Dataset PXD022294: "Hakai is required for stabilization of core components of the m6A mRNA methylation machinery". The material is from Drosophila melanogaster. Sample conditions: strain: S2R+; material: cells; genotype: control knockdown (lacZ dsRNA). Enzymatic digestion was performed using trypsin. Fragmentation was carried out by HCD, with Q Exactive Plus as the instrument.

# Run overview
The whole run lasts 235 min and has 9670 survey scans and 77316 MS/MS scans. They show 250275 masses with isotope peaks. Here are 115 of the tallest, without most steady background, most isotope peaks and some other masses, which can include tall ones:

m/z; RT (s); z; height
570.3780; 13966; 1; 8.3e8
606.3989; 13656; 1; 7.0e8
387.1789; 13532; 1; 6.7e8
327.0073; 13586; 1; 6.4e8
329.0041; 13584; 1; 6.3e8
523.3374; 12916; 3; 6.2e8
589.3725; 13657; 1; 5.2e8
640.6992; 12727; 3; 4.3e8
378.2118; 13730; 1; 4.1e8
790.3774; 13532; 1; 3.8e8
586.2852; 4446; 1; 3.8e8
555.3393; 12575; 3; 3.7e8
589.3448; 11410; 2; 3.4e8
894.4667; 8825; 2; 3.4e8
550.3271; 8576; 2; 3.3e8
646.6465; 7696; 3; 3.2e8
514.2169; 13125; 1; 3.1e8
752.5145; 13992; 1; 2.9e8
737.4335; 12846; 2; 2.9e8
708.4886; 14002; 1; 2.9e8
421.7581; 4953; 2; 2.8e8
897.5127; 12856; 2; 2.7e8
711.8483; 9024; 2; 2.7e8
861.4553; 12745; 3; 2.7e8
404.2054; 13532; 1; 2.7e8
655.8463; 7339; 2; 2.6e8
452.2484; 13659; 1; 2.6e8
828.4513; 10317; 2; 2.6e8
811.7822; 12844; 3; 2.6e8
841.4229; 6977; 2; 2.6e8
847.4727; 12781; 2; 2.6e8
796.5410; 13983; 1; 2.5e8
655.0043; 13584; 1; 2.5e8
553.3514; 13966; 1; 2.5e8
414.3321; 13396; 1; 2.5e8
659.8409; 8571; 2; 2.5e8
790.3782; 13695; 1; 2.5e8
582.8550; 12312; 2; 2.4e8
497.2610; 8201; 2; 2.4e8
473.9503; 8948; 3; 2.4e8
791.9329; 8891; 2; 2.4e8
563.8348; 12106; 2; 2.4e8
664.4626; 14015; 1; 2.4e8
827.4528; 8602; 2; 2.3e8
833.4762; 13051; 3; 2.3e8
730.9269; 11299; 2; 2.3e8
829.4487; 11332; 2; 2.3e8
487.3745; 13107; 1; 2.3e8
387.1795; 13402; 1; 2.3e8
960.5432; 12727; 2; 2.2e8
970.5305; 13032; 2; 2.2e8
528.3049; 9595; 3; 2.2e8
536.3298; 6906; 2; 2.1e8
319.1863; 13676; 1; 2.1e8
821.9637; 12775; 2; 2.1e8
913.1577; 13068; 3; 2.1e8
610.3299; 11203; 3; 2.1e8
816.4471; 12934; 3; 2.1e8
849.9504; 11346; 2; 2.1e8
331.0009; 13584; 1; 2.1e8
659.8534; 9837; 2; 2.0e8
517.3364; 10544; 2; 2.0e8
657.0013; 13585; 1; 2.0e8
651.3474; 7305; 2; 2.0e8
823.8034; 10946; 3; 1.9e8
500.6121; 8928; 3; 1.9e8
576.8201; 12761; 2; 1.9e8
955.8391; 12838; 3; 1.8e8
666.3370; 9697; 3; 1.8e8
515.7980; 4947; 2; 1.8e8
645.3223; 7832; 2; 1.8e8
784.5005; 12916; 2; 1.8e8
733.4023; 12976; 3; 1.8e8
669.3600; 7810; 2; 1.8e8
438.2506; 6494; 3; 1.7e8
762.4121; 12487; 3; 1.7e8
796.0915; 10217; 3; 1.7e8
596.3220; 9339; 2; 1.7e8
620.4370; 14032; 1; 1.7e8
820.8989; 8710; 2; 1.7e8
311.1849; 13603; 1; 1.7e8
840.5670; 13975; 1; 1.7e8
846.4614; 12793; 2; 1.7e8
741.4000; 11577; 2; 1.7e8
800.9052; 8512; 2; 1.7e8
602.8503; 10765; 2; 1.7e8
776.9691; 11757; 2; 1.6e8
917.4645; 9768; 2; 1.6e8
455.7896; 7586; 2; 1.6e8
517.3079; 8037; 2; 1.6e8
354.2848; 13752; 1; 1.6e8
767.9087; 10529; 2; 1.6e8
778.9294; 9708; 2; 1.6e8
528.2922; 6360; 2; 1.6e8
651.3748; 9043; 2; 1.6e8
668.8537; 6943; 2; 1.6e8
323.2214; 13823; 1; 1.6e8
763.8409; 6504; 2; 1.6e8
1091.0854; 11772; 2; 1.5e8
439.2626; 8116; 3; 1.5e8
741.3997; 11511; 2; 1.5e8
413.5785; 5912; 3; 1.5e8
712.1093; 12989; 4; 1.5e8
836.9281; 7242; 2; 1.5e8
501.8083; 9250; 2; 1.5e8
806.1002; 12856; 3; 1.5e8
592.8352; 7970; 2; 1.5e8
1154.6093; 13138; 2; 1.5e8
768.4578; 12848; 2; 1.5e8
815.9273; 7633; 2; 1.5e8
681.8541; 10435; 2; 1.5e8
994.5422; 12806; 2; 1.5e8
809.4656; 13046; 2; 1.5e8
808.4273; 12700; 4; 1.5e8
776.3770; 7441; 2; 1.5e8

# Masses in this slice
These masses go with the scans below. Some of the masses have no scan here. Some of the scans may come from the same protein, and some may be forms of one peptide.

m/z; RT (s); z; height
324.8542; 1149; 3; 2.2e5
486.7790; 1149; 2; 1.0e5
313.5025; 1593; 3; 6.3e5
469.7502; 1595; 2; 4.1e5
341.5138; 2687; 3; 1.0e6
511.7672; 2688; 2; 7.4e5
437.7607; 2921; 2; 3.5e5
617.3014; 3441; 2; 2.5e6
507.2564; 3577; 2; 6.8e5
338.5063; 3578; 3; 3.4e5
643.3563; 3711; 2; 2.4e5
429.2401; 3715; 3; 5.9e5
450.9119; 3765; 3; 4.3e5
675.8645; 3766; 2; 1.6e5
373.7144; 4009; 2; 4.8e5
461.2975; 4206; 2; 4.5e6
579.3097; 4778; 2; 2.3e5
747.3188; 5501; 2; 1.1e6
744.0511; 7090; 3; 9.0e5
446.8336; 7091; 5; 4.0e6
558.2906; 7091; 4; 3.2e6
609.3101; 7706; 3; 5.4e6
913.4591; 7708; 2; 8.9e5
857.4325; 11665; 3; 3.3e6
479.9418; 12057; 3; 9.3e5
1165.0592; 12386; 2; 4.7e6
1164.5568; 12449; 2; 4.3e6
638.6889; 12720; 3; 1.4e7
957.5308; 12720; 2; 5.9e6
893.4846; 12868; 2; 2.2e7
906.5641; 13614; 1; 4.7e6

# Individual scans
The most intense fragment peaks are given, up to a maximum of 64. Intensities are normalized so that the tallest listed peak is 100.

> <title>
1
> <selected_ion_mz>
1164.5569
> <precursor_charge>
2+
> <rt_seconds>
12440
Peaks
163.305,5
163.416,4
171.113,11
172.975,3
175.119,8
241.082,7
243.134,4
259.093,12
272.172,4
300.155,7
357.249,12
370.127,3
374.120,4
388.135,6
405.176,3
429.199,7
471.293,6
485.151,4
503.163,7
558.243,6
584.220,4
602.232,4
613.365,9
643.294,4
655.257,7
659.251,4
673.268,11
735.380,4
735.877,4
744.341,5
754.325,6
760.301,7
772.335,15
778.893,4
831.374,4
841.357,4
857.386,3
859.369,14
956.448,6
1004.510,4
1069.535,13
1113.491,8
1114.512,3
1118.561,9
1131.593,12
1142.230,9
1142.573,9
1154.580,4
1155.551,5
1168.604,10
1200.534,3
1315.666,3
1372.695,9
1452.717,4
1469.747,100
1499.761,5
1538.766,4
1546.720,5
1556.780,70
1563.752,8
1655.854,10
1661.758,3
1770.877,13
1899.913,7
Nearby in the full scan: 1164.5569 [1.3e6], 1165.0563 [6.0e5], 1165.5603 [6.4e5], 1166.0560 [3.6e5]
Annotated peaks: [(171.113, "b2"), (241.082, "EE-H2O internal"), (243.134, "IE internal"), (259.093, "EE internal"), (300.155, "b3"), (357.249, "y3"), (370.127, "EEE-H2O internal"), (374.120, "EED internal"), (388.135, "EEE internal"), (429.199, "b4"), (471.293, "y4"), (503.163, "EEED internal"), (558.243, "b5"), (613.365, "y6"), (655.257, "b6-H2O"), (673.268, "b6"), (735.380, "y13++"), (735.877, "y13++ M+1"), (744.341, "a7"), (754.325, "b7-H2O"), (772.335, "b7"), (778.893, "y14++"), (831.374, "a8"), (841.357, "b8-H2O"), (859.369, "b8"), (956.448, "y8"), (1069.535, "y9"), (1155.551, "prec-H2O++"), (1168.604, "y10"), (1315.666, "y11"), (1372.695, "y12"), (1452.717, "y13-NH3"), (1469.747, "y13"), (1538.766, "y14-H2O"), (1556.780, "y14"), (1655.854, "y15"), (1770.877, "y16"), (1899.913, "y17")]
Candidate peptides:
#1 GIEEEDVSPGFVLC(+125.05)DAANPIK, very high
Source protein: Eukaryotic translation release factor 3, isoform A (eRF3, Q9VK85)

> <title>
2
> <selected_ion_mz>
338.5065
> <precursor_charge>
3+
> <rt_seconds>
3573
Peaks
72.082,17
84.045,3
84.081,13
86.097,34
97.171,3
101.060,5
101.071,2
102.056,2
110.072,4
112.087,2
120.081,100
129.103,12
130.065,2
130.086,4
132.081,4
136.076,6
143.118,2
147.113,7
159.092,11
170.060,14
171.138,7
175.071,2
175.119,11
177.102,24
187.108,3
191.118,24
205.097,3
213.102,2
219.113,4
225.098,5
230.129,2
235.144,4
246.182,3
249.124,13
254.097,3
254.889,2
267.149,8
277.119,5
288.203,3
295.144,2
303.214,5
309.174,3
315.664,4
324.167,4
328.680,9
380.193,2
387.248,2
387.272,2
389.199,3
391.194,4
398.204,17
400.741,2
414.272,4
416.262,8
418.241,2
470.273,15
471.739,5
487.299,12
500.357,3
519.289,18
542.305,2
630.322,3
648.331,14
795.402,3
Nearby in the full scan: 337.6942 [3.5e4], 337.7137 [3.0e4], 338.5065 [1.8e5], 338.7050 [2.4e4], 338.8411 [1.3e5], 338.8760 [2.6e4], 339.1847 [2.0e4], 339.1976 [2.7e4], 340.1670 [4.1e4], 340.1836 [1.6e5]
Annotated peaks: [(84.045, "imm. E-H2O"), (84.081, "imm. K-NH3"), (102.056, "imm. E"), (112.087, "imm. R-NH3"), (120.081, "imm. F"), (129.103, "y1-H2O"), (130.086, "y1-NH3"), (147.113, "y1"), (191.118, "a2"), (219.113, "b2"), (249.124, "FE-CO internal"), (267.149, "FF-CO internal"), (277.119, "FE internal"), (295.144, "FF internal"), (303.214, "y2"), (315.664, "y5-H2O++"), (389.199, "y6-H2O++"), (398.204, "y6++"), (418.241, "y3"), (471.739, "y7++"), (519.289, "y4"), (630.322, "y5-H2O"), (648.331, "y5"), (795.402, "y6")]
Candidate peptides:
#1 AFFETDRK, very high
Source protein: Eukaryotic translation release factor 3, isoform A (eRF3, Q9VK85)

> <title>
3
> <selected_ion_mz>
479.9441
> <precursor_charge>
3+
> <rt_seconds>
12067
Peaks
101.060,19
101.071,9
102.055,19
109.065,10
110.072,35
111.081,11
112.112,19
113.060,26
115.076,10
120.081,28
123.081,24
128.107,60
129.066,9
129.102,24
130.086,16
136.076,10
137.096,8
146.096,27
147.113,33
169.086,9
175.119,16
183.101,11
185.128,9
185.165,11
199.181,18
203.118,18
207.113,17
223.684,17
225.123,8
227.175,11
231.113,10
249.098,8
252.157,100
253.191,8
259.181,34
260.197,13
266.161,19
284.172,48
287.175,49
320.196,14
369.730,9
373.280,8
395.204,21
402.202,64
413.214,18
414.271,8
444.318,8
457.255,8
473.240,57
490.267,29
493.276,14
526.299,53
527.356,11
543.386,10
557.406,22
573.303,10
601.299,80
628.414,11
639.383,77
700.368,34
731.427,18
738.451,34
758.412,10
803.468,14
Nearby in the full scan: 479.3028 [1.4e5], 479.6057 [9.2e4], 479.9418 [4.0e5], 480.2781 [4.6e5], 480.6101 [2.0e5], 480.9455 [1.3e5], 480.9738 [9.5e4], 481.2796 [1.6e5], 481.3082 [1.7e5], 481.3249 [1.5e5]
Annotated peaks: [(101.071, "imm. Q"), (102.055, "imm. E"), (110.072, "imm. H"), (112.112, "a1"), (120.081, "imm. F"), (129.102, "y1-H2O"), (130.086, "y1-NH3"), (147.113, "y1"), (199.181, "IL-CO internal"), (207.113, "y3++"), (227.175, "IL internal"), (259.181, "a2"), (266.161, "y2-H2O"), (284.172, "y2"), (287.175, "b2"), (320.196, "y5++"), (369.730, "y6++"), (395.204, "y3-H2O"), (402.202, "b3"), (413.214, "y3"), (473.240, "b4"), (493.276, "ILEH internal"), (526.299, "y4"), (573.303, "a5"), (601.299, "b5"), (639.383, "y5"), (700.368, "b6"), (738.451, "y6")]
Candidate peptides:
#1 (+26.02)-IFDAQVVILEHK, high
Source protein: Eukaryotic translation release factor 3, isoform A (eRF3, Q9VK85)

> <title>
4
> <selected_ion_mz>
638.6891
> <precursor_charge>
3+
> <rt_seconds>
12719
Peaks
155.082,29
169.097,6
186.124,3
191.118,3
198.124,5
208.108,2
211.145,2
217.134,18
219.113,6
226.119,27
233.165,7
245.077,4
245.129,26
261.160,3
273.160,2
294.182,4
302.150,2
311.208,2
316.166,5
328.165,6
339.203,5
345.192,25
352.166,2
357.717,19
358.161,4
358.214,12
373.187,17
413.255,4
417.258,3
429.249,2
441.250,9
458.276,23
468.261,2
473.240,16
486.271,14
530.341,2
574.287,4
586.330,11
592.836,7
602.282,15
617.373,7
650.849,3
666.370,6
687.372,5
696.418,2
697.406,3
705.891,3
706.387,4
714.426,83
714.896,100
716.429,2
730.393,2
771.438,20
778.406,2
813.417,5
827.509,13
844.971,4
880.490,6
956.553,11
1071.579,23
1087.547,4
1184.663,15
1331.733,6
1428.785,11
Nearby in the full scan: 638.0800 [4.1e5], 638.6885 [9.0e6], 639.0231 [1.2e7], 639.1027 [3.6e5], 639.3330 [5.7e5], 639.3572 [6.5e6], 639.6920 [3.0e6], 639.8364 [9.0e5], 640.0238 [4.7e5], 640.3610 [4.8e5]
Annotated peaks: [(155.082, "b2"), (169.097, "PA internal"), (191.118, "AF-CO internal"), (198.124, "a3"), (208.108, "b3-H2O"), (211.145, "IP internal"), (217.134, "PF-CO internal"), (219.113, "AF internal"), (226.119, "b3"), (233.165, "FI-CO internal"), (245.077, "DE internal"), (245.129, "PF internal"), (261.160, "FI internal"), (316.166, "PAF internal"), (345.192, "a4"), (357.717, "y6++"), (358.161, "IDE internal"), (358.214, "FIP internal"), (373.187, "b4"), (417.258, "y3"), (429.249, "PAFI internal"), (458.276, "a5"), (468.261, "b5-H2O"), (473.240, "PFID internal"), (486.271, "b5"), (530.341, "y4"), (592.836, "y10++"), (602.282, "PFIDE internal"), (617.373, "y5"), (666.370, "y11++"), (696.418, "y6-H2O"), (697.406, "y6-NH3"), (705.891, "y12-H2O++"), (706.387, "y12-NH3++"), (714.426, "y6"), (714.896, "y12++"), (730.393, "b7"), (771.438, "y13++"), (827.509, "y7"), (844.971, "y14++"), (880.490, "y15++"), (956.553, "y8"), (1071.579, "y9"), (1087.547, "b10"), (1184.663, "y10"), (1331.733, "y11"), (1428.785, "y12")]
Candidate peptides:
#1 GPAFIPFIDELPSLNRK, very high
Source protein: Eukaryotic translation release factor 3, isoform A (eRF3, Q9VK85)

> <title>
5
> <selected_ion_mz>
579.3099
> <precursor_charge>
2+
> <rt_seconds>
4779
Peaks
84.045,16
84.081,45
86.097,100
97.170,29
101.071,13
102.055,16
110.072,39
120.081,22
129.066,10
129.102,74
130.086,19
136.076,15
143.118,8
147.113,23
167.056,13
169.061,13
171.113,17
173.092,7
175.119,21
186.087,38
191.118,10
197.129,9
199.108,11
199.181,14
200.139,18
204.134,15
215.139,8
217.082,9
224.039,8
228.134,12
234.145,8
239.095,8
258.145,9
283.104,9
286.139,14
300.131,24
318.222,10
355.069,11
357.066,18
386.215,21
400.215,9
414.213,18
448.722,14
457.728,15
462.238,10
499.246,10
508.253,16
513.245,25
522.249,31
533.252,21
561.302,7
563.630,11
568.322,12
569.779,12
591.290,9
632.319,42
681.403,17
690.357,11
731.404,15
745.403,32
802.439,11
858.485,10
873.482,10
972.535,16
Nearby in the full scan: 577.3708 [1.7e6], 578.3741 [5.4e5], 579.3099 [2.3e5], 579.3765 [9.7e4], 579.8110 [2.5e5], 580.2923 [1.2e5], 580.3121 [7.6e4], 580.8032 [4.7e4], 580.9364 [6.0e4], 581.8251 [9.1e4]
Annotated peaks: [(84.045, "imm. Q-NH3"), (86.097, "imm. L/I"), (101.071, "imm. Q"), (169.061, "b2-NH3"), (175.119, "y1"), (186.087, "b2"), (283.104, "b3-NH3"), (300.131, "b3"), (386.215, "y3"), (533.252, "y4"), (568.322, "y5-CH4SO"), (632.319, "y5"), (681.403, "y6-CH4SO"), (745.403, "y6"), (858.485, "y7"), (972.535, "y8")]
Candidate peptides:
#1 GQNLLVM(+15.99)PNR, very high
Source protein: Eukaryotic translation release factor 3, isoform A (eRF3, Q9VK85)

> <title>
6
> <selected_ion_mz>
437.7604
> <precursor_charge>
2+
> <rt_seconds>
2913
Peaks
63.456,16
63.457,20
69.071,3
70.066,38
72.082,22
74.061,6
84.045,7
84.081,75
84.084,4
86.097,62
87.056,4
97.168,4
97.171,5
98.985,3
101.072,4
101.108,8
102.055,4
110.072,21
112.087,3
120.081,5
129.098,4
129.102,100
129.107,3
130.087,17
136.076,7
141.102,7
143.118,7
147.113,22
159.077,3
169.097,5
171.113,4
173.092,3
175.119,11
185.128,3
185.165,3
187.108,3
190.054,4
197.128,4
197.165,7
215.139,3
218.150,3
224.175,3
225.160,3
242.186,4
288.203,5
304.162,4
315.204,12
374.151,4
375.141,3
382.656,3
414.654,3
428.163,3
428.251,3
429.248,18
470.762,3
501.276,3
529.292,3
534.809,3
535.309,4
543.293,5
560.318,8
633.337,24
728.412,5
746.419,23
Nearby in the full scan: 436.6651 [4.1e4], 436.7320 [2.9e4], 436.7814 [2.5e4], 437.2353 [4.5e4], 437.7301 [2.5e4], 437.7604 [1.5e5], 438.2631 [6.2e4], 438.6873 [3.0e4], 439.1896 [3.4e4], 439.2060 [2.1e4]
Annotated peaks: [(70.066, "imm. P"), (84.081, "imm. K-NH3"), (86.097, "imm. L/I"), (87.056, "imm. N"), (101.108, "a1"), (120.081, "imm. F"), (129.102, "y1-H2O"), (130.087, "y1-NH3"), (147.113, "y1"), (218.150, "y2"), (224.175, "b2-H2O"), (225.160, "b2-NH3"), (242.186, "b2"), (315.204, "y3"), (429.248, "y4"), (543.293, "b5-NH3"), (560.318, "b5"), (633.337, "y6"), (728.412, "b7"), (746.419, "y7")]
Candidate peptides:
#1 KLGFNPAK, very high
Source protein: Eukaryotic translation release factor 3, isoform A (eRF3, Q9VK85)

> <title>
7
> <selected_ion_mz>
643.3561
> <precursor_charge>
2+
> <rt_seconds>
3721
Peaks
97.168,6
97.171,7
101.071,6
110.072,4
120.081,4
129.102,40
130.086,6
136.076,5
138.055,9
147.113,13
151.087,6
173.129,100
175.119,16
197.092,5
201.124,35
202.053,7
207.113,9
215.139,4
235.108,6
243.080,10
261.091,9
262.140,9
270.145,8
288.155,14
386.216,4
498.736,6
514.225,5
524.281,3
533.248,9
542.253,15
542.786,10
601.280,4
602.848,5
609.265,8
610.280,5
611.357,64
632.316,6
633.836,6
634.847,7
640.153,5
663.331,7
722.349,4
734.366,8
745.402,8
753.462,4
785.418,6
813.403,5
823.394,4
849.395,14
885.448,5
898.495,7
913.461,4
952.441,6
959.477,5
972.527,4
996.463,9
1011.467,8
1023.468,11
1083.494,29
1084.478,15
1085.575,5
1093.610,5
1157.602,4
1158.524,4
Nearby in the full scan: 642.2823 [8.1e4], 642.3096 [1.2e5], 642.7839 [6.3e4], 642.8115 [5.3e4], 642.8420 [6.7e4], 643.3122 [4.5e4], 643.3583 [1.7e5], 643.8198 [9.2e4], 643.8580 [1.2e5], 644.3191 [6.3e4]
Compared with scan 5, this peptide measures about 128.09 Da heavier. The peaks in common include that scan's y1, y3, y4, y5, y6 and y8.
Annotated peaks: [(101.071, "imm. Q"), (175.119, "y1"), (386.216, "y3"), (524.281, "b5-NH3"), (533.248, "y4"), (611.357, "prec-CH4SO++"), (632.316, "y5"), (634.847, "prec-NH3++"), (745.402, "y6"), (753.462, "b7"), (972.527, "y8"), (1093.610, "y10-CH4SO"), (1157.602, "y10")]
Candidate peptides:
#1 KGQNLLVM(+15.99)PNR, high
Source protein: Eukaryotic translation release factor 3, isoform A (eRF3, Q9VK85)

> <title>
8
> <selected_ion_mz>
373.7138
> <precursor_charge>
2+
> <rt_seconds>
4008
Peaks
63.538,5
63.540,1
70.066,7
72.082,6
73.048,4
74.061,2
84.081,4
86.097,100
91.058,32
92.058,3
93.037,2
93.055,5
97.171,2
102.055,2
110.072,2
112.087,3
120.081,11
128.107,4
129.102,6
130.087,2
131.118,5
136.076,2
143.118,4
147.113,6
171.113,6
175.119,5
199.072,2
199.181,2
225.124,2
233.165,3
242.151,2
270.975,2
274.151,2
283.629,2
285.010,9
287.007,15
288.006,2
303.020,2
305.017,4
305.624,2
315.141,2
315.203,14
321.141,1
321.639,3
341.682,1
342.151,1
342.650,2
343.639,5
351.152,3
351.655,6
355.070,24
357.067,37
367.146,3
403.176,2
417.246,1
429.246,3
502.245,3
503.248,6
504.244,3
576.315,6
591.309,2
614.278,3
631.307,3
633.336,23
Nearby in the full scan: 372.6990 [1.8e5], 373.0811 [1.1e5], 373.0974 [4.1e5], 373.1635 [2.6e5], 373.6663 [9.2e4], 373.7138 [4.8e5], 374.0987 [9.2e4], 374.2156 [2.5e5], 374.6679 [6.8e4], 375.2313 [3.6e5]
Relative to scan 6, this peptide measures about 128.09 Da lighter. Recurring here: that scan's y1, y3, y4 and y6.
Annotated peaks: [(70.066, "imm. P"), (84.081, "imm. K-NH3"), (86.097, "imm. L/I"), (120.081, "imm. F"), (129.102, "y1-H2O"), (130.087, "y1-NH3"), (143.118, "a2"), (147.113, "y1"), (171.113, "b2"), (315.203, "y3"), (429.246, "y4"), (576.315, "y5"), (633.336, "y6")]
Candidate peptides:
#1 LGFNPAK, very high
Source protein: Eukaryotic translation release factor 3, isoform A (eRF3, Q9VK85)

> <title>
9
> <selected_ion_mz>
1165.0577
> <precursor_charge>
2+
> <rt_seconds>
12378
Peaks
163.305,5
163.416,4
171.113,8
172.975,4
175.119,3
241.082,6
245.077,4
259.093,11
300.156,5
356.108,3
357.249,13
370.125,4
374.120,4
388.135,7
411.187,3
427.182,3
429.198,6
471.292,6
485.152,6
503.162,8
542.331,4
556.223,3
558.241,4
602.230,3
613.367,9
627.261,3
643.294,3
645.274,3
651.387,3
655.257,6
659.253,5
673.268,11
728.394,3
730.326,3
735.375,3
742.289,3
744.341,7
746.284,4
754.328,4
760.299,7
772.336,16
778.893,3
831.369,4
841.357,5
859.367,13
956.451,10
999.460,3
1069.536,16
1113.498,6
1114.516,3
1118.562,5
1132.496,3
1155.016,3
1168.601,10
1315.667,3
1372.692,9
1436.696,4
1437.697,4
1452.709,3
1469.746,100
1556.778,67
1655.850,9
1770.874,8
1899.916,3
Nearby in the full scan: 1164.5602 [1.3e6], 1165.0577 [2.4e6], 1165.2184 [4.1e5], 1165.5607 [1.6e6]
Annotated peaks: [(171.113, "b2"), (241.082, "EE-H2O internal"), (245.077, "ED internal"), (259.093, "EE internal"), (300.156, "b3"), (356.108, "EED-H2O internal"), (357.249, "y3"), (370.125, "EEE-H2O internal"), (374.120, "EED internal"), (388.135, "EEE internal"), (411.187, "b4-H2O"), (429.198, "b4"), (471.292, "y4"), (503.162, "EEED internal"), (542.331, "y5"), (558.241, "b5"), (613.367, "y6"), (645.274, "a6"), (655.257, "b6-H2O"), (673.268, "b6"), (728.394, "y7"), (735.375, "y13++"), (744.341, "a7"), (754.328, "b7-H2O"), (772.336, "b7"), (778.893, "y14++"), (831.369, "a8"), (841.357, "b8-H2O"), (859.367, "b8"), (956.451, "y8"), (1069.536, "y9"), (1168.601, "y10"), (1315.667, "y11"), (1372.692, "y12"), (1452.709, "y13-NH3"), (1469.746, "y13"), (1556.778, "y14"), (1655.850, "y15"), (1770.874, "y16"), (1899.916, "y17")]
Candidate peptides:
#1 GIEEEDVSPGFVLC(+125.05)DAANPIK via the M+1 peak, very high
Source protein: Eukaryotic translation release factor 3, isoform A (eRF3, Q9VK85)

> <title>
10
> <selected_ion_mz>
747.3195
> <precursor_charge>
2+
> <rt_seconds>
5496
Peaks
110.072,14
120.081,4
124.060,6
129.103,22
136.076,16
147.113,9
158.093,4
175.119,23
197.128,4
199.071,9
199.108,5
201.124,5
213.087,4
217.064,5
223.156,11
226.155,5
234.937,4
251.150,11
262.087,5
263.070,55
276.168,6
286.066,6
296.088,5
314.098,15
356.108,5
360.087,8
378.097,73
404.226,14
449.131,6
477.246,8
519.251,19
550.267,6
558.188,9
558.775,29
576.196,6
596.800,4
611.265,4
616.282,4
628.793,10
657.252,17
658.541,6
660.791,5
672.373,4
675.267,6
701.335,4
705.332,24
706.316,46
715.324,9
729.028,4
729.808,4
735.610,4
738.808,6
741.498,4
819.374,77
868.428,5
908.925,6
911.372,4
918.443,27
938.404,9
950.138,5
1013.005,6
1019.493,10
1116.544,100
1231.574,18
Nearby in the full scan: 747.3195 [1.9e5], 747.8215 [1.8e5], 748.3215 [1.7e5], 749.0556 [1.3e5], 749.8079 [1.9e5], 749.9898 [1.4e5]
Annotated peaks: [(158.093, "y1-NH3"), (175.119, "y1"), (199.071, "b2-CH4SO"), (199.108, "PT internal"), (201.124, "TV internal"), (213.087, "DP internal"), (263.070, "b2"), (276.168, "y2"), (314.098, "b3-CH4SO"), (360.087, "b3-H2O"), (378.097, "b3"), (404.226, "y3"), (519.251, "y4"), (550.267, "y9-NH3++"), (558.188, "b5-H2O"), (558.775, "y9++"), (576.196, "b5"), (611.265, "b6-CH4SO"), (657.252, "b6-H2O"), (675.267, "b6"), (705.332, "y5"), (715.324, "prec-CH4SO++"), (738.808, "prec-NH3++"), (819.374, "y6"), (918.443, "y7"), (1019.493, "y8"), (1116.544, "y9"), (1231.574, "y10")]
Candidate peptides:
#1 M(+15.99)DDPTVNWDQTR, very high
Source protein: Eukaryotic translation release factor 3, isoform A (eRF3, Q9VK85)

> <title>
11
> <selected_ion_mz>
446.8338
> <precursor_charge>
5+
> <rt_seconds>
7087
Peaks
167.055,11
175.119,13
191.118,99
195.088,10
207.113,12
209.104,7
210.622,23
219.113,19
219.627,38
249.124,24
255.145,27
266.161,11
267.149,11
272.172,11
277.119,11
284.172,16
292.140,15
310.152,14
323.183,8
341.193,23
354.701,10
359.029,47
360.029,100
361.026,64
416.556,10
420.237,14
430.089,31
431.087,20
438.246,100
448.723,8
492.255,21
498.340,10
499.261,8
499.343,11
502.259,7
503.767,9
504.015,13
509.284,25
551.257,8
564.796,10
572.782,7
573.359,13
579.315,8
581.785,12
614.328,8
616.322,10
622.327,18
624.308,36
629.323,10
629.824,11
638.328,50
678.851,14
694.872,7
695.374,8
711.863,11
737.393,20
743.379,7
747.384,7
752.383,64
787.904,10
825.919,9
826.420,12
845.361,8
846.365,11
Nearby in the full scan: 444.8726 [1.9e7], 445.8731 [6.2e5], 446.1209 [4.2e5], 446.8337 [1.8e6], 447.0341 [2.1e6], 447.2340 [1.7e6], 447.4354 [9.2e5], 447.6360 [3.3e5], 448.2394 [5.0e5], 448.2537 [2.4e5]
Annotated peaks: [(191.118, "a2"), (219.113, "b2"), (219.627, "y4++"), (255.145, "y5++"), (266.161, "y2-H2O"), (284.172, "y2"), (292.140, "PGH internal"), (323.183, "y3-H2O"), (341.193, "y3"), (420.237, "y4-H2O"), (438.246, "y4"), (492.255, "y5-NH3"), (509.284, "y5"), (579.315, "y15+++"), (622.327, "y16+++"), (624.308, "y6"), (737.393, "y7"), (747.384, "b12++")]
Candidate peptides:
#1 AFFETDRKHFTILDAPGHK, very high
Source protein: Eukaryotic translation release factor 3, isoform A (eRF3, Q9VK85)

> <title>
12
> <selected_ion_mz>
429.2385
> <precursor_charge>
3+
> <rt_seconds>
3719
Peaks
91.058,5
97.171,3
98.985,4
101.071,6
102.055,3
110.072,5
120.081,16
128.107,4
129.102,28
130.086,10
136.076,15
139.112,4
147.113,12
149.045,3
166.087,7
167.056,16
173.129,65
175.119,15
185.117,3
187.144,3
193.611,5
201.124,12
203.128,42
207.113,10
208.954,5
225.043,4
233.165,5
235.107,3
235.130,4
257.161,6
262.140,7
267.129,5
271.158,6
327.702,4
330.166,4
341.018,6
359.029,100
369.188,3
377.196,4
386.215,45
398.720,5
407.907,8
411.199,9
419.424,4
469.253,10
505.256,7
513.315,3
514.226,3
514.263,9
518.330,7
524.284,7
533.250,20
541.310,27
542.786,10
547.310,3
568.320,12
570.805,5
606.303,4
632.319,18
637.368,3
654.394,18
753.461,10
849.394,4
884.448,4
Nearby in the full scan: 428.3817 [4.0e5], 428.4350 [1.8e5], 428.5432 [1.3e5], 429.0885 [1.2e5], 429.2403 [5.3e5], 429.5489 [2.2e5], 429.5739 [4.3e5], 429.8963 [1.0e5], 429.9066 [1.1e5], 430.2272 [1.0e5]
The same neutral mass as scan 7, at another charge and at about the same time. The peaks in common include that scan's b7, y1, y3, y4 and y5.
Annotated peaks: [(101.071, "imm. Q"), (175.119, "y1"), (193.611, "y3++"), (235.130, "y4-CH4SO++"), (267.129, "y4++"), (271.158, "b5++"), (327.702, "b6++"), (369.188, "y3-NH3"), (386.215, "y3"), (407.907, "prec-CH4SO+++"), (411.199, "b4-NH3"), (469.253, "y4-CH4SO"), (513.315, "a5"), (524.284, "b5-NH3"), (533.250, "y4"), (541.310, "b5"), (568.320, "y5-CH4SO"), (632.319, "y5"), (637.368, "b6-NH3"), (654.394, "b6"), (753.461, "b7")]
Candidate peptides:
#1 KGQNLLVM(+15.99)PNR, very high
Source protein: Eukaryotic translation release factor 3, isoform A (eRF3, Q9VK85)

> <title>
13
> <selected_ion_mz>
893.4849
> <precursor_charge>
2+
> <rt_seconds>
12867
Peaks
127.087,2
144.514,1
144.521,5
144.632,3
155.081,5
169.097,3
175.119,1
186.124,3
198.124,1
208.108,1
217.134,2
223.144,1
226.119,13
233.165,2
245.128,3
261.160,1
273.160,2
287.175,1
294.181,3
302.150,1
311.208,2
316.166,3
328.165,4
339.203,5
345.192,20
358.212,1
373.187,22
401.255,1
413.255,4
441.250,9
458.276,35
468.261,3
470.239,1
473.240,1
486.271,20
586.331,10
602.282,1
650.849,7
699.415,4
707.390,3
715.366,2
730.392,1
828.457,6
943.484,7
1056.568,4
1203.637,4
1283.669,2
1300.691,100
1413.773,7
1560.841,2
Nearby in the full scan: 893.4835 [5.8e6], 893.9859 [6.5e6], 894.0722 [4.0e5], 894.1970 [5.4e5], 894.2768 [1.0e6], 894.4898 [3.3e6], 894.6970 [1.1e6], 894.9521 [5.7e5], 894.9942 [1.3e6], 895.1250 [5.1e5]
Compared with scan 4, this peptide measures about 128.09 Da lighter. Shared peaks include that scan's b2, b3, b4, b5 and b7. Shifted by that mass: that scan's y6 to 586.331 (y5 here), y7 to 699.415 (y6 here), y8 to 828.457 (y7 here), y9 to 943.484 (y8 here), y10 to 1056.568 (y9 here).
Annotated peaks: [(127.087, "a2"), (155.081, "b2"), (169.097, "PA internal"), (175.119, "y1"), (198.124, "a3"), (208.108, "b3-H2O"), (217.134, "PF-CO internal"), (226.119, "b3"), (233.165, "FI-CO internal"), (245.128, "PF internal"), (261.160, "FI internal"), (316.166, "PAF internal"), (345.192, "a4"), (358.212, "FIP internal"), (373.187, "b4"), (458.276, "a5"), (468.261, "b5-H2O"), (473.240, "PFID internal"), (486.271, "b5"), (586.331, "y5"), (602.282, "PFIDE internal"), (650.849, "y11++"), (699.415, "y6"), (707.390, "y12++"), (715.366, "PFIDEL internal"), (730.392, "b7"), (828.457, "y7"), (943.484, "y8"), (1056.568, "y9"), (1203.637, "y10"), (1283.669, "y11-NH3"), (1300.691, "y11"), (1413.773, "y12"), (1560.841, "y13")]
Candidate peptides:
#1 GPAFIPFIDELPSLNR, high
Source protein: Eukaryotic translation release factor 3, isoform A (eRF3, Q9VK85)

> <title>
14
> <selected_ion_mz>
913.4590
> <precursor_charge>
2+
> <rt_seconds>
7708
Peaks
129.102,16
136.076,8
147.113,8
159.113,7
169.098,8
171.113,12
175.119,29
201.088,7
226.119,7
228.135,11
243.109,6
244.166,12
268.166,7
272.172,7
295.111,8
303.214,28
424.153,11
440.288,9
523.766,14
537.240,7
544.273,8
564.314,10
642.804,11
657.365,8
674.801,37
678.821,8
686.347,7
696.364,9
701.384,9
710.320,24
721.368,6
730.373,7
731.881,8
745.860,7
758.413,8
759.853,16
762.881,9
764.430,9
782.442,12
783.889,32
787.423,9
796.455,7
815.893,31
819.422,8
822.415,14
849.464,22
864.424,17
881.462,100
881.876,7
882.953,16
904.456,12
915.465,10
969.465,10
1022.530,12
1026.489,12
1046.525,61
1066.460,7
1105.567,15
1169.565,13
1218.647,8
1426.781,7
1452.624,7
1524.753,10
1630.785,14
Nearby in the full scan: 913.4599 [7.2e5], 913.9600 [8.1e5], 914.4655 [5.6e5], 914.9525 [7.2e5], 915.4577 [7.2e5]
Annotated peaks: [(175.119, "y1"), (303.214, "y2"), (544.273, "b6"), (657.365, "y6-CH4SO"), (721.368, "y6"), (758.413, "y7-CH4SO"), (762.881, "y14++"), (787.423, "y15-CH4SO++"), (819.422, "y15++"), (822.415, "y7"), (881.462, "prec-CH4SO++"), (904.456, "prec-H2O++"), (1022.530, "y9"), (1105.567, "b11"), (1169.565, "y10"), (1218.647, "y11-CH4SO"), (1524.753, "y14")]
Candidate peptides:
#1 STIGGQIM(+15.99)SLTGM(+15.99)VDKR, very high
Source protein: Eukaryotic translation release factor 3, isoform A (eRF3, Q9VK85)

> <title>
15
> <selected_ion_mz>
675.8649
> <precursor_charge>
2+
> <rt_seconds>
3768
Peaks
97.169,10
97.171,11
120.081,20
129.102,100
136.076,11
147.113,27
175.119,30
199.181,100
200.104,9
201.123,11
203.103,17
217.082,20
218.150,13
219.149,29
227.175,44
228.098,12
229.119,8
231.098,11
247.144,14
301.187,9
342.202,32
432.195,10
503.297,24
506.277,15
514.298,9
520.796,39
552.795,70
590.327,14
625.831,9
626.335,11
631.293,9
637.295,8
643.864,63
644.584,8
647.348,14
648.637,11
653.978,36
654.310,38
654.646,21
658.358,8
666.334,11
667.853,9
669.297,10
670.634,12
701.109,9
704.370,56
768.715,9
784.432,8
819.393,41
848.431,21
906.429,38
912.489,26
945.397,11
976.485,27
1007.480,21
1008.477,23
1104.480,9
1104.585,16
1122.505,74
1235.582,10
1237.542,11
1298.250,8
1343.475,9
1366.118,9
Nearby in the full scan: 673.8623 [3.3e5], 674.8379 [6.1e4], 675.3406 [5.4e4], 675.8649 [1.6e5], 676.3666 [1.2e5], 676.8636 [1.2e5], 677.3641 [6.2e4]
Annotated peaks: [(120.081, "imm. F"), (175.119, "y1"), (219.149, "a2"), (247.144, "b2"), (503.297, "b4"), (506.277, "y4"), (520.796, "y9-CH4SO++"), (552.795, "y9++"), (643.864, "prec-CH4SO++"), (784.432, "y7-CH4SO"), (848.431, "y7"), (912.489, "y8-CH4SO"), (976.485, "y8"), (1104.585, "y9")]
Candidate peptides:
#1 FVKQDQVAIM(+15.99)R, very high
Source protein: Eukaryotic translation release factor 3, isoform A (eRF3, Q9VK85)

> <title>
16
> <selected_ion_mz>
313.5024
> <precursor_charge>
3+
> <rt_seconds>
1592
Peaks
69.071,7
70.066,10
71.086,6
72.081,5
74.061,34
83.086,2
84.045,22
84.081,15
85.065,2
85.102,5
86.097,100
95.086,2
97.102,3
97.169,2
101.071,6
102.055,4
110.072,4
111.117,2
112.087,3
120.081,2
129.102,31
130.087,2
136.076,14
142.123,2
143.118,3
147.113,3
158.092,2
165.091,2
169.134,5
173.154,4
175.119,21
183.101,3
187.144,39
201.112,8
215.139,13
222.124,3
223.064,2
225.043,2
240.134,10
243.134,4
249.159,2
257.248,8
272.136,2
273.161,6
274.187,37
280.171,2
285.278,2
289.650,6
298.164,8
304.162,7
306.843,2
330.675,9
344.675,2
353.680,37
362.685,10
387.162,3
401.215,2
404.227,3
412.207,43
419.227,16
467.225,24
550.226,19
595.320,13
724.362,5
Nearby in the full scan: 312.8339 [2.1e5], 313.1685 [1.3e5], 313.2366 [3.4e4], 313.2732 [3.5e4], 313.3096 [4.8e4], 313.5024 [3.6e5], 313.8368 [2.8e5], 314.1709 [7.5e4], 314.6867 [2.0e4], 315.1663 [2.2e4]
Annotated peaks: [(74.061, "a1"), (84.045, "imm. E-H2O"), (84.081, "imm. K-NH3"), (86.097, "imm. L/I"), (102.055, "imm. E"), (112.087, "imm. R-NH3"), (136.076, "imm. Y"), (158.092, "y1-NH3"), (175.119, "y1"), (187.144, "a2"), (215.139, "b2"), (243.134, "LE internal"), (289.650, "y4-NH3++"), (298.164, "y4++"), (304.162, "y2"), (353.680, "y5-H2O++"), (362.685, "y5++"), (419.227, "y6++"), (467.225, "y3"), (595.320, "y4"), (724.362, "y5")]
Candidate peptides:
#1 TLEKYER, very high
Source protein: Eukaryotic translation release factor 3, isoform A (eRF3, Q9VK85)

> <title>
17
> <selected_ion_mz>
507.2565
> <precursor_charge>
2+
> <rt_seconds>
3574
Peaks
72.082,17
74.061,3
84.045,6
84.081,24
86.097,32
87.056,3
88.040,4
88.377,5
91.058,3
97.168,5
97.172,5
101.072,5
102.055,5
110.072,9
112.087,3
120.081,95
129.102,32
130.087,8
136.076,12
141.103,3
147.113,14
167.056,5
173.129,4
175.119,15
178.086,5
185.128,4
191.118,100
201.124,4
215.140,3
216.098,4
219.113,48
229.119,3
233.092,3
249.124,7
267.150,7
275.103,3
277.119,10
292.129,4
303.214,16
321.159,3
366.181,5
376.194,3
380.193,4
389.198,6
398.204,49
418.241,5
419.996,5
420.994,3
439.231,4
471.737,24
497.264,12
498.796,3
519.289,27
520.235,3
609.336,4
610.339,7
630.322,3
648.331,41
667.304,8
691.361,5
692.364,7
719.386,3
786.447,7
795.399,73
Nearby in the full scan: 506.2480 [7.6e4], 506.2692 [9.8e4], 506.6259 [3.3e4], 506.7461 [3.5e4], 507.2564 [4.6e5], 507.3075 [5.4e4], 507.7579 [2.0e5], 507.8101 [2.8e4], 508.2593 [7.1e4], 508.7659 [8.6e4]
Same neutral mass as scan 2, in a different charge state and at about the same time. Recurring here: that scan's y1, y2, y3, y4, y5, y6, y6++ and y7++.
Annotated peaks: [(74.061, "imm. T"), (84.045, "imm. E-H2O"), (84.081, "imm. K-NH3"), (88.040, "imm. D"), (102.055, "imm. E"), (112.087, "imm. R-NH3"), (120.081, "imm. F"), (129.102, "y1-H2O"), (130.087, "y1-NH3"), (147.113, "y1"), (191.118, "a2"), (219.113, "b2"), (249.124, "FE-CO internal"), (277.119, "FE internal"), (303.214, "y2"), (366.181, "b3"), (389.198, "y6-H2O++"), (398.204, "y6++"), (418.241, "y3"), (471.737, "y7++"), (519.289, "y4"), (630.322, "y5-H2O"), (648.331, "y5"), (795.399, "y6")]
Candidate peptides:
#1 AFFETDRK, very high
Source protein: Eukaryotic translation release factor 3, isoform A (eRF3, Q9VK85)

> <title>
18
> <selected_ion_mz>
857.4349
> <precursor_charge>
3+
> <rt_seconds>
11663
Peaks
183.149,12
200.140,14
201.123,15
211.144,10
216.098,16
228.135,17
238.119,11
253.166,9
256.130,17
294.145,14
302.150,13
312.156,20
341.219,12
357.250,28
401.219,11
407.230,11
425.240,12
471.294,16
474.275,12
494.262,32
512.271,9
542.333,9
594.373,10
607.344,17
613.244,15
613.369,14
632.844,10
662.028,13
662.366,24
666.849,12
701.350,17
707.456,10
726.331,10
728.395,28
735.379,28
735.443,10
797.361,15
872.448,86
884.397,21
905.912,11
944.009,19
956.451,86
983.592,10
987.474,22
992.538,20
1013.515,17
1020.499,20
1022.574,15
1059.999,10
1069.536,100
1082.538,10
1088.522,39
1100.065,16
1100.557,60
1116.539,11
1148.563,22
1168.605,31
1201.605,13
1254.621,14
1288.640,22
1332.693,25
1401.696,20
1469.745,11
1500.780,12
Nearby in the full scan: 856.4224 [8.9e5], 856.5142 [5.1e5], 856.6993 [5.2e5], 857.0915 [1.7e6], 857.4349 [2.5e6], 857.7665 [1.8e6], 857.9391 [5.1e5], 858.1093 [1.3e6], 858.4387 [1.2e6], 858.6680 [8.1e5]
Annotated peaks: [(302.150, "PGF internal"), (357.250, "y3"), (401.219, "PGFV internal"), (471.294, "y4"), (542.333, "y5"), (613.369, "y6"), (701.350, "b13++"), (728.395, "y7"), (735.379, "y13++"), (956.451, "y8"), (1013.515, "b9"), (1069.536, "y9"), (1082.538, "b10-H2O"), (1100.557, "b10"), (1168.605, "y10"), (1254.621, "b12"), (1401.696, "b13"), (1469.745, "y13")]
Candidate peptides:
#1 LKGIEEEDVSPGFVLC(+125.05)DAANPIK via the M+1 peak, very high
Source protein: Eukaryotic translation release factor 3, isoform A (eRF3, Q9VK85)

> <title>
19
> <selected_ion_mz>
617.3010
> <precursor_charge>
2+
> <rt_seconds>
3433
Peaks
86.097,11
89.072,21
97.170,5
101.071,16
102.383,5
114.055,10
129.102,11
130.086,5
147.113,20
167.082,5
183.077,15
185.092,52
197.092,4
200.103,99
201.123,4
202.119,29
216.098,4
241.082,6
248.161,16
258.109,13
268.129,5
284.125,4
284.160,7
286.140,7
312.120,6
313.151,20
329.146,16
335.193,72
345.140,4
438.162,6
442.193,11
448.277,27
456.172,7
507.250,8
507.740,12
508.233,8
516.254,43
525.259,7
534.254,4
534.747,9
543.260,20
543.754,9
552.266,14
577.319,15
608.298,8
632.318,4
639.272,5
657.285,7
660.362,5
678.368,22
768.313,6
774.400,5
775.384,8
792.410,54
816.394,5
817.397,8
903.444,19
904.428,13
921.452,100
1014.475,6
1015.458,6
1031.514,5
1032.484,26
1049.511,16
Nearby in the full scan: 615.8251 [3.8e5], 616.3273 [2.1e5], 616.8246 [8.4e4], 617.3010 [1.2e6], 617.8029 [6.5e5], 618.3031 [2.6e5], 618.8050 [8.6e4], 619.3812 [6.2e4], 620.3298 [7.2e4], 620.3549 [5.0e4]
Annotated peaks: [(86.097, "imm. L/I"), (101.071, "imm. Q"), (114.055, "b1"), (129.102, "y1-H2O"), (130.086, "y1-NH3"), (147.113, "y1"), (167.082, "b2-H2O"), (185.092, "b2"), (200.103, "AQ internal"), (201.123, "IS internal"), (216.098, "NT internal"), (248.161, "y2"), (258.109, "QE internal"), (313.151, "b3"), (329.146, "AQE internal"), (335.193, "y3"), (345.140, "ENT internal"), (442.193, "b4"), (448.277, "y4"), (516.254, "y9-H2O++"), (525.259, "y9++"), (552.266, "y10-NH3++"), (577.319, "y5"), (608.298, "prec-H2O++"), (639.272, "b6-H2O"), (657.285, "b6"), (660.362, "y6-H2O"), (678.368, "y6"), (768.313, "b7-H2O"), (774.400, "y7-H2O"), (775.384, "y7-NH3"), (792.410, "y7"), (903.444, "y8-H2O"), (904.428, "y8-NH3"), (921.452, "y8"), (1032.484, "y9-NH3"), (1049.511, "y9")]
Candidate peptides:
#1 (+42.01)-AAQENTEISTK, very high
Source protein: Eukaryotic translation release factor 3, isoform A (eRF3, Q9VK85)

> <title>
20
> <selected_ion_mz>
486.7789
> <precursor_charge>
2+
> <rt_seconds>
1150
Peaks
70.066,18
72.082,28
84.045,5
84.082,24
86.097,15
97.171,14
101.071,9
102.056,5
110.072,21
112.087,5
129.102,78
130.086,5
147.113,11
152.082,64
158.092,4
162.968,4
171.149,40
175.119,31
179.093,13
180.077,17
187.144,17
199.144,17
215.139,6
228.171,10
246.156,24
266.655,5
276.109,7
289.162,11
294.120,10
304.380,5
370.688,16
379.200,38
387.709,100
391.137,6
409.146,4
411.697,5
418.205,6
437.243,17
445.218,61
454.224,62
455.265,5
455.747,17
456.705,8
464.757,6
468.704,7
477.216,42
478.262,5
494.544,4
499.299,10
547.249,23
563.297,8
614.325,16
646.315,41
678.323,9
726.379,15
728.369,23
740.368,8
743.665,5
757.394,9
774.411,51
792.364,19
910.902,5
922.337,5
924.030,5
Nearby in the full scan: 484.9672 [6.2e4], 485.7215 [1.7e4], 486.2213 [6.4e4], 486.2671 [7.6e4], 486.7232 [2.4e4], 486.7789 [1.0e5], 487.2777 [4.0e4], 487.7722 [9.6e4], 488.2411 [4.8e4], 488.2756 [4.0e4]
Annotated peaks: [(72.082, "imm. V"), (84.045, "imm. E-H2O"), (84.082, "imm. K-NH3"), (102.056, "imm. E"), (112.087, "imm. R-NH3"), (158.092, "y1-NH3"), (171.149, "a2"), (175.119, "y1"), (199.144, "b2"), (289.162, "y2"), (379.200, "y6-NH3++"), (387.709, "y6++"), (418.205, "y3"), (437.243, "y7++"), (478.262, "prec-NH3++"), (547.249, "y4"), (646.315, "y5"), (774.411, "y6")]
Candidate peptides:
#1 VVKVEENR, very high
Source protein: Eukaryotic translation release factor 3, isoform A (eRF3, Q9VK85)

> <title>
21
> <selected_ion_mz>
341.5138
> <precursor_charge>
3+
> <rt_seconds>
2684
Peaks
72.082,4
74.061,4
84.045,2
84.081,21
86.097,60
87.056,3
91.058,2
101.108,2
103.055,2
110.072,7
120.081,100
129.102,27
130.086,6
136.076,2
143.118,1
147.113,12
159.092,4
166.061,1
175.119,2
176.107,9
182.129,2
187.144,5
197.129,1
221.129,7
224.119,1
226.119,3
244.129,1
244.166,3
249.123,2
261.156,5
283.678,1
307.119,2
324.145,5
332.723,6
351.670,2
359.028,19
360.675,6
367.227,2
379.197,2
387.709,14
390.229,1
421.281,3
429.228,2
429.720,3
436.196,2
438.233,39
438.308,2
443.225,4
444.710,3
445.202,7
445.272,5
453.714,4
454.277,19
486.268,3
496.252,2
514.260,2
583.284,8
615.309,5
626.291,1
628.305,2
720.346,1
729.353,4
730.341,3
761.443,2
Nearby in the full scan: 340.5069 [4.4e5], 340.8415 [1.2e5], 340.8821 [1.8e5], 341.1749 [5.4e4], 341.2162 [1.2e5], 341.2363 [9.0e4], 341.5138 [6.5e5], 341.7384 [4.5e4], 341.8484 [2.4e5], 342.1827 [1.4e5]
Annotated peaks: [(74.061, "y1++"), (84.045, "imm. E-H2O"), (84.081, "imm. K-NH3"), (86.097, "imm. L/I"), (87.056, "imm. N"), (101.108, "imm. K"), (120.081, "imm. F"), (129.102, "y1-H2O"), (130.086, "y1-NH3"), (147.113, "y1"), (221.129, "a2"), (244.129, "y2-NH3"), (249.123, "b2"), (261.156, "y2"), (379.197, "y6-NH3++"), (387.709, "y6++"), (429.228, "y7-H2O++"), (429.720, "y7-NH3++"), (438.233, "y7++"), (486.268, "TLRD internal"), (514.260, "LRDE internal")]
Candidate peptides:
#1 FTLRDENK, high
Source protein: Eukaryotic translation release factor 3, isoform A (eRF3, Q9VK85)

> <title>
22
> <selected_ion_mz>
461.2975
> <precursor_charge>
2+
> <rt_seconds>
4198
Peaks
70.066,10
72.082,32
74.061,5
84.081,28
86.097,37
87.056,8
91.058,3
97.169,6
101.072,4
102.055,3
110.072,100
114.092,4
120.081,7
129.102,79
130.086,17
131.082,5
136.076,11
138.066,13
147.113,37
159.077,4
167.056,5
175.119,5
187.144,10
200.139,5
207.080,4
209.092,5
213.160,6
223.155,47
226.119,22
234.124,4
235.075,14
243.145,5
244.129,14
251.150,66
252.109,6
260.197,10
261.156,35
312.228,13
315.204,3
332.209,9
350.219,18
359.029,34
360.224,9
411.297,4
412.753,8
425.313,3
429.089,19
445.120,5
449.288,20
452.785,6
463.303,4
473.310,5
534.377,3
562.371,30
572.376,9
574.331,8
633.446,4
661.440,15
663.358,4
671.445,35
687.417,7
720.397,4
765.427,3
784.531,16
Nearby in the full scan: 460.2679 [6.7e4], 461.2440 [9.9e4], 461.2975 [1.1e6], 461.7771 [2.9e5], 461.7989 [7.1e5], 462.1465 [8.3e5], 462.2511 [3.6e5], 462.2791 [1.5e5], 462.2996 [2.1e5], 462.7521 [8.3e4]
Annotated peaks: [(72.082, "imm. V"), (84.081, "imm. K-NH3"), (86.097, "imm. L/I"), (87.056, "imm. N"), (110.072, "imm. H"), (129.102, "y1-H2O"), (130.086, "y1-NH3"), (147.113, "y1"), (213.160, "LV internal"), (223.155, "a2"), (243.145, "y2-H2O"), (244.129, "y2-NH3"), (251.150, "b2"), (261.156, "y2"), (312.228, "LVV internal"), (332.209, "b3-H2O"), (350.219, "b3"), (360.224, "y3"), (411.297, "VVLV internal"), (425.313, "LVVL internal"), (449.288, "b4"), (452.785, "prec-NH3++"), (473.310, "y4"), (534.377, "a5"), (562.371, "b5"), (572.376, "y5"), (633.446, "a6"), (661.440, "b6"), (671.445, "y6"), (784.531, "y7")]
Candidate peptides:
#1 HLVVLVNK, very high
Source protein: Eukaryotic translation release factor 3, isoform A (eRF3, Q9VK85)

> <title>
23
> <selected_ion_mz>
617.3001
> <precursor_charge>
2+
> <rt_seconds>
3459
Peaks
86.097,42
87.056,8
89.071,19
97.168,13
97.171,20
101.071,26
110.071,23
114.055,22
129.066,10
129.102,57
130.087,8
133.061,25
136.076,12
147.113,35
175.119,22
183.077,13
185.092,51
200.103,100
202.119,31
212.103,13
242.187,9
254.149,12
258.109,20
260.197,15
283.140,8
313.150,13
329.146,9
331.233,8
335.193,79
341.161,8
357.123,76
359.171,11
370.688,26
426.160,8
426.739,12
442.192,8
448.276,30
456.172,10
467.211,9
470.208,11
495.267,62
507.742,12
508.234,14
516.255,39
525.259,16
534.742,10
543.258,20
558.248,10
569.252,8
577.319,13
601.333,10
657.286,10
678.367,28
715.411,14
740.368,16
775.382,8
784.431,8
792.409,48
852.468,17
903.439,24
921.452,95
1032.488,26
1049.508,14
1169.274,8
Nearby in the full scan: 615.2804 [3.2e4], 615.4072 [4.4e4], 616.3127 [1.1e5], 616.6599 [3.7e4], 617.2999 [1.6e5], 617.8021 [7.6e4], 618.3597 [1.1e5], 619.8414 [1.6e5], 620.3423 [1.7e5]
Same precursor as scan 19 and at about the same time. Shared peaks include scan 19's y3, y4, y5, y6, y7, y8, y9 and y9++.
Annotated peaks: [(86.097, "imm. L/I"), (87.056, "imm. N"), (101.071, "imm. Q"), (114.055, "b1"), (129.102, "y1-H2O"), (130.087, "y1-NH3"), (147.113, "y1"), (185.092, "b2"), (200.103, "AQ internal"), (258.109, "QE internal"), (313.150, "b3"), (329.146, "AQE internal"), (335.193, "y3"), (442.192, "b4"), (448.276, "y4"), (516.255, "y9-H2O++"), (525.259, "y9++"), (577.319, "y5"), (657.286, "b6"), (678.367, "y6"), (775.382, "y7-NH3"), (792.409, "y7"), (903.439, "y8-H2O"), (921.452, "y8"), (1032.488, "y9-NH3"), (1049.508, "y9")]
Candidate peptides:
#1 (+42.01)-AAQENTEISTK, very high
Source protein: Eukaryotic translation release factor 3, isoform A (eRF3, Q9VK85)

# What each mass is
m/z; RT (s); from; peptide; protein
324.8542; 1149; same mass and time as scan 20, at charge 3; VVKVEENR; eRF3
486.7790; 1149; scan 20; VVKVEENR; eRF3
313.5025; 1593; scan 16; TLEKYER; eRF3
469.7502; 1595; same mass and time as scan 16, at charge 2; TLEKYER; eRF3
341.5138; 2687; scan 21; FTLRDENK; eRF3
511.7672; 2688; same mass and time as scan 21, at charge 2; FTLRDENK; eRF3
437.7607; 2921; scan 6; KLGFNPAK; eRF3
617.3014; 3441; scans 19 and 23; (+42.01)-AAQENTEISTK; eRF3
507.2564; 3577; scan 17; AFFETDRK; eRF3
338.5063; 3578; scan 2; AFFETDRK; eRF3
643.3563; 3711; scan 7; KGQNLLVM(+15.99)PNR; eRF3
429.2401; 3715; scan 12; KGQNLLVM(+15.99)PNR; eRF3
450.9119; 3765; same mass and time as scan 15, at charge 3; FVKQDQVAIM(+15.99)R; eRF3
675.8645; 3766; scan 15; FVKQDQVAIM(+15.99)R; eRF3
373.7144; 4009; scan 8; LGFNPAK; eRF3
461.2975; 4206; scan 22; HLVVLVNK; eRF3
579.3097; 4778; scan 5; GQNLLVM(+15.99)PNR; eRF3
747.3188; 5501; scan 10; M(+15.99)DDPTVNWDQTR; eRF3
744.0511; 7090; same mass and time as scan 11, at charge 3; AFFETDRKHFTILDAPGHK; eRF3
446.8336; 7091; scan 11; AFFETDRKHFTILDAPGHK; eRF3
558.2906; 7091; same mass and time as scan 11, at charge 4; AFFETDRKHFTILDAPGHK; eRF3
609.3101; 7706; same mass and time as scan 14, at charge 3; STIGGQIM(+15.99)SLTGM(+15.99)VDKR; eRF3
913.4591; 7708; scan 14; STIGGQIM(+15.99)SLTGM(+15.99)VDKR; eRF3
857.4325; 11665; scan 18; LKGIEEEDVSPGFVLC(+125.05)DAANPIK via the M+1 peak; eRF3
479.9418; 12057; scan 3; (+26.02)-IFDAQVVILEHK; eRF3
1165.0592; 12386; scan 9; GIEEEDVSPGFVLC(+125.05)DAANPIK via the M+1 peak; eRF3
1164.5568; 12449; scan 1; GIEEEDVSPGFVLC(+125.05)DAANPIK; eRF3
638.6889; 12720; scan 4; GPAFIPFIDELPSLNRK; eRF3
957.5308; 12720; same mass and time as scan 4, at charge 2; GPAFIPFIDELPSLNRK; eRF3
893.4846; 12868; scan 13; GPAFIPFIDELPSLNR; eRF3
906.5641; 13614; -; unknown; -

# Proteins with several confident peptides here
- Scans 1, 2, 3, 4, 5, 6, 7, 8, 9, 10, 11, 12, 13, 14, 15, 16, 17, 18, 19, 20, 21, 22 and 23: 19 peptides of Eukaryotic translation release factor 3, isoform A (eRF3, Q9VK85). These scans cover residues 2-12, 183-190, 209-232, 266-284, 335-354, 368-375, 404-420, 451-461, 489-511, 515-526, 569-579 and 600-607 of its 619 residues.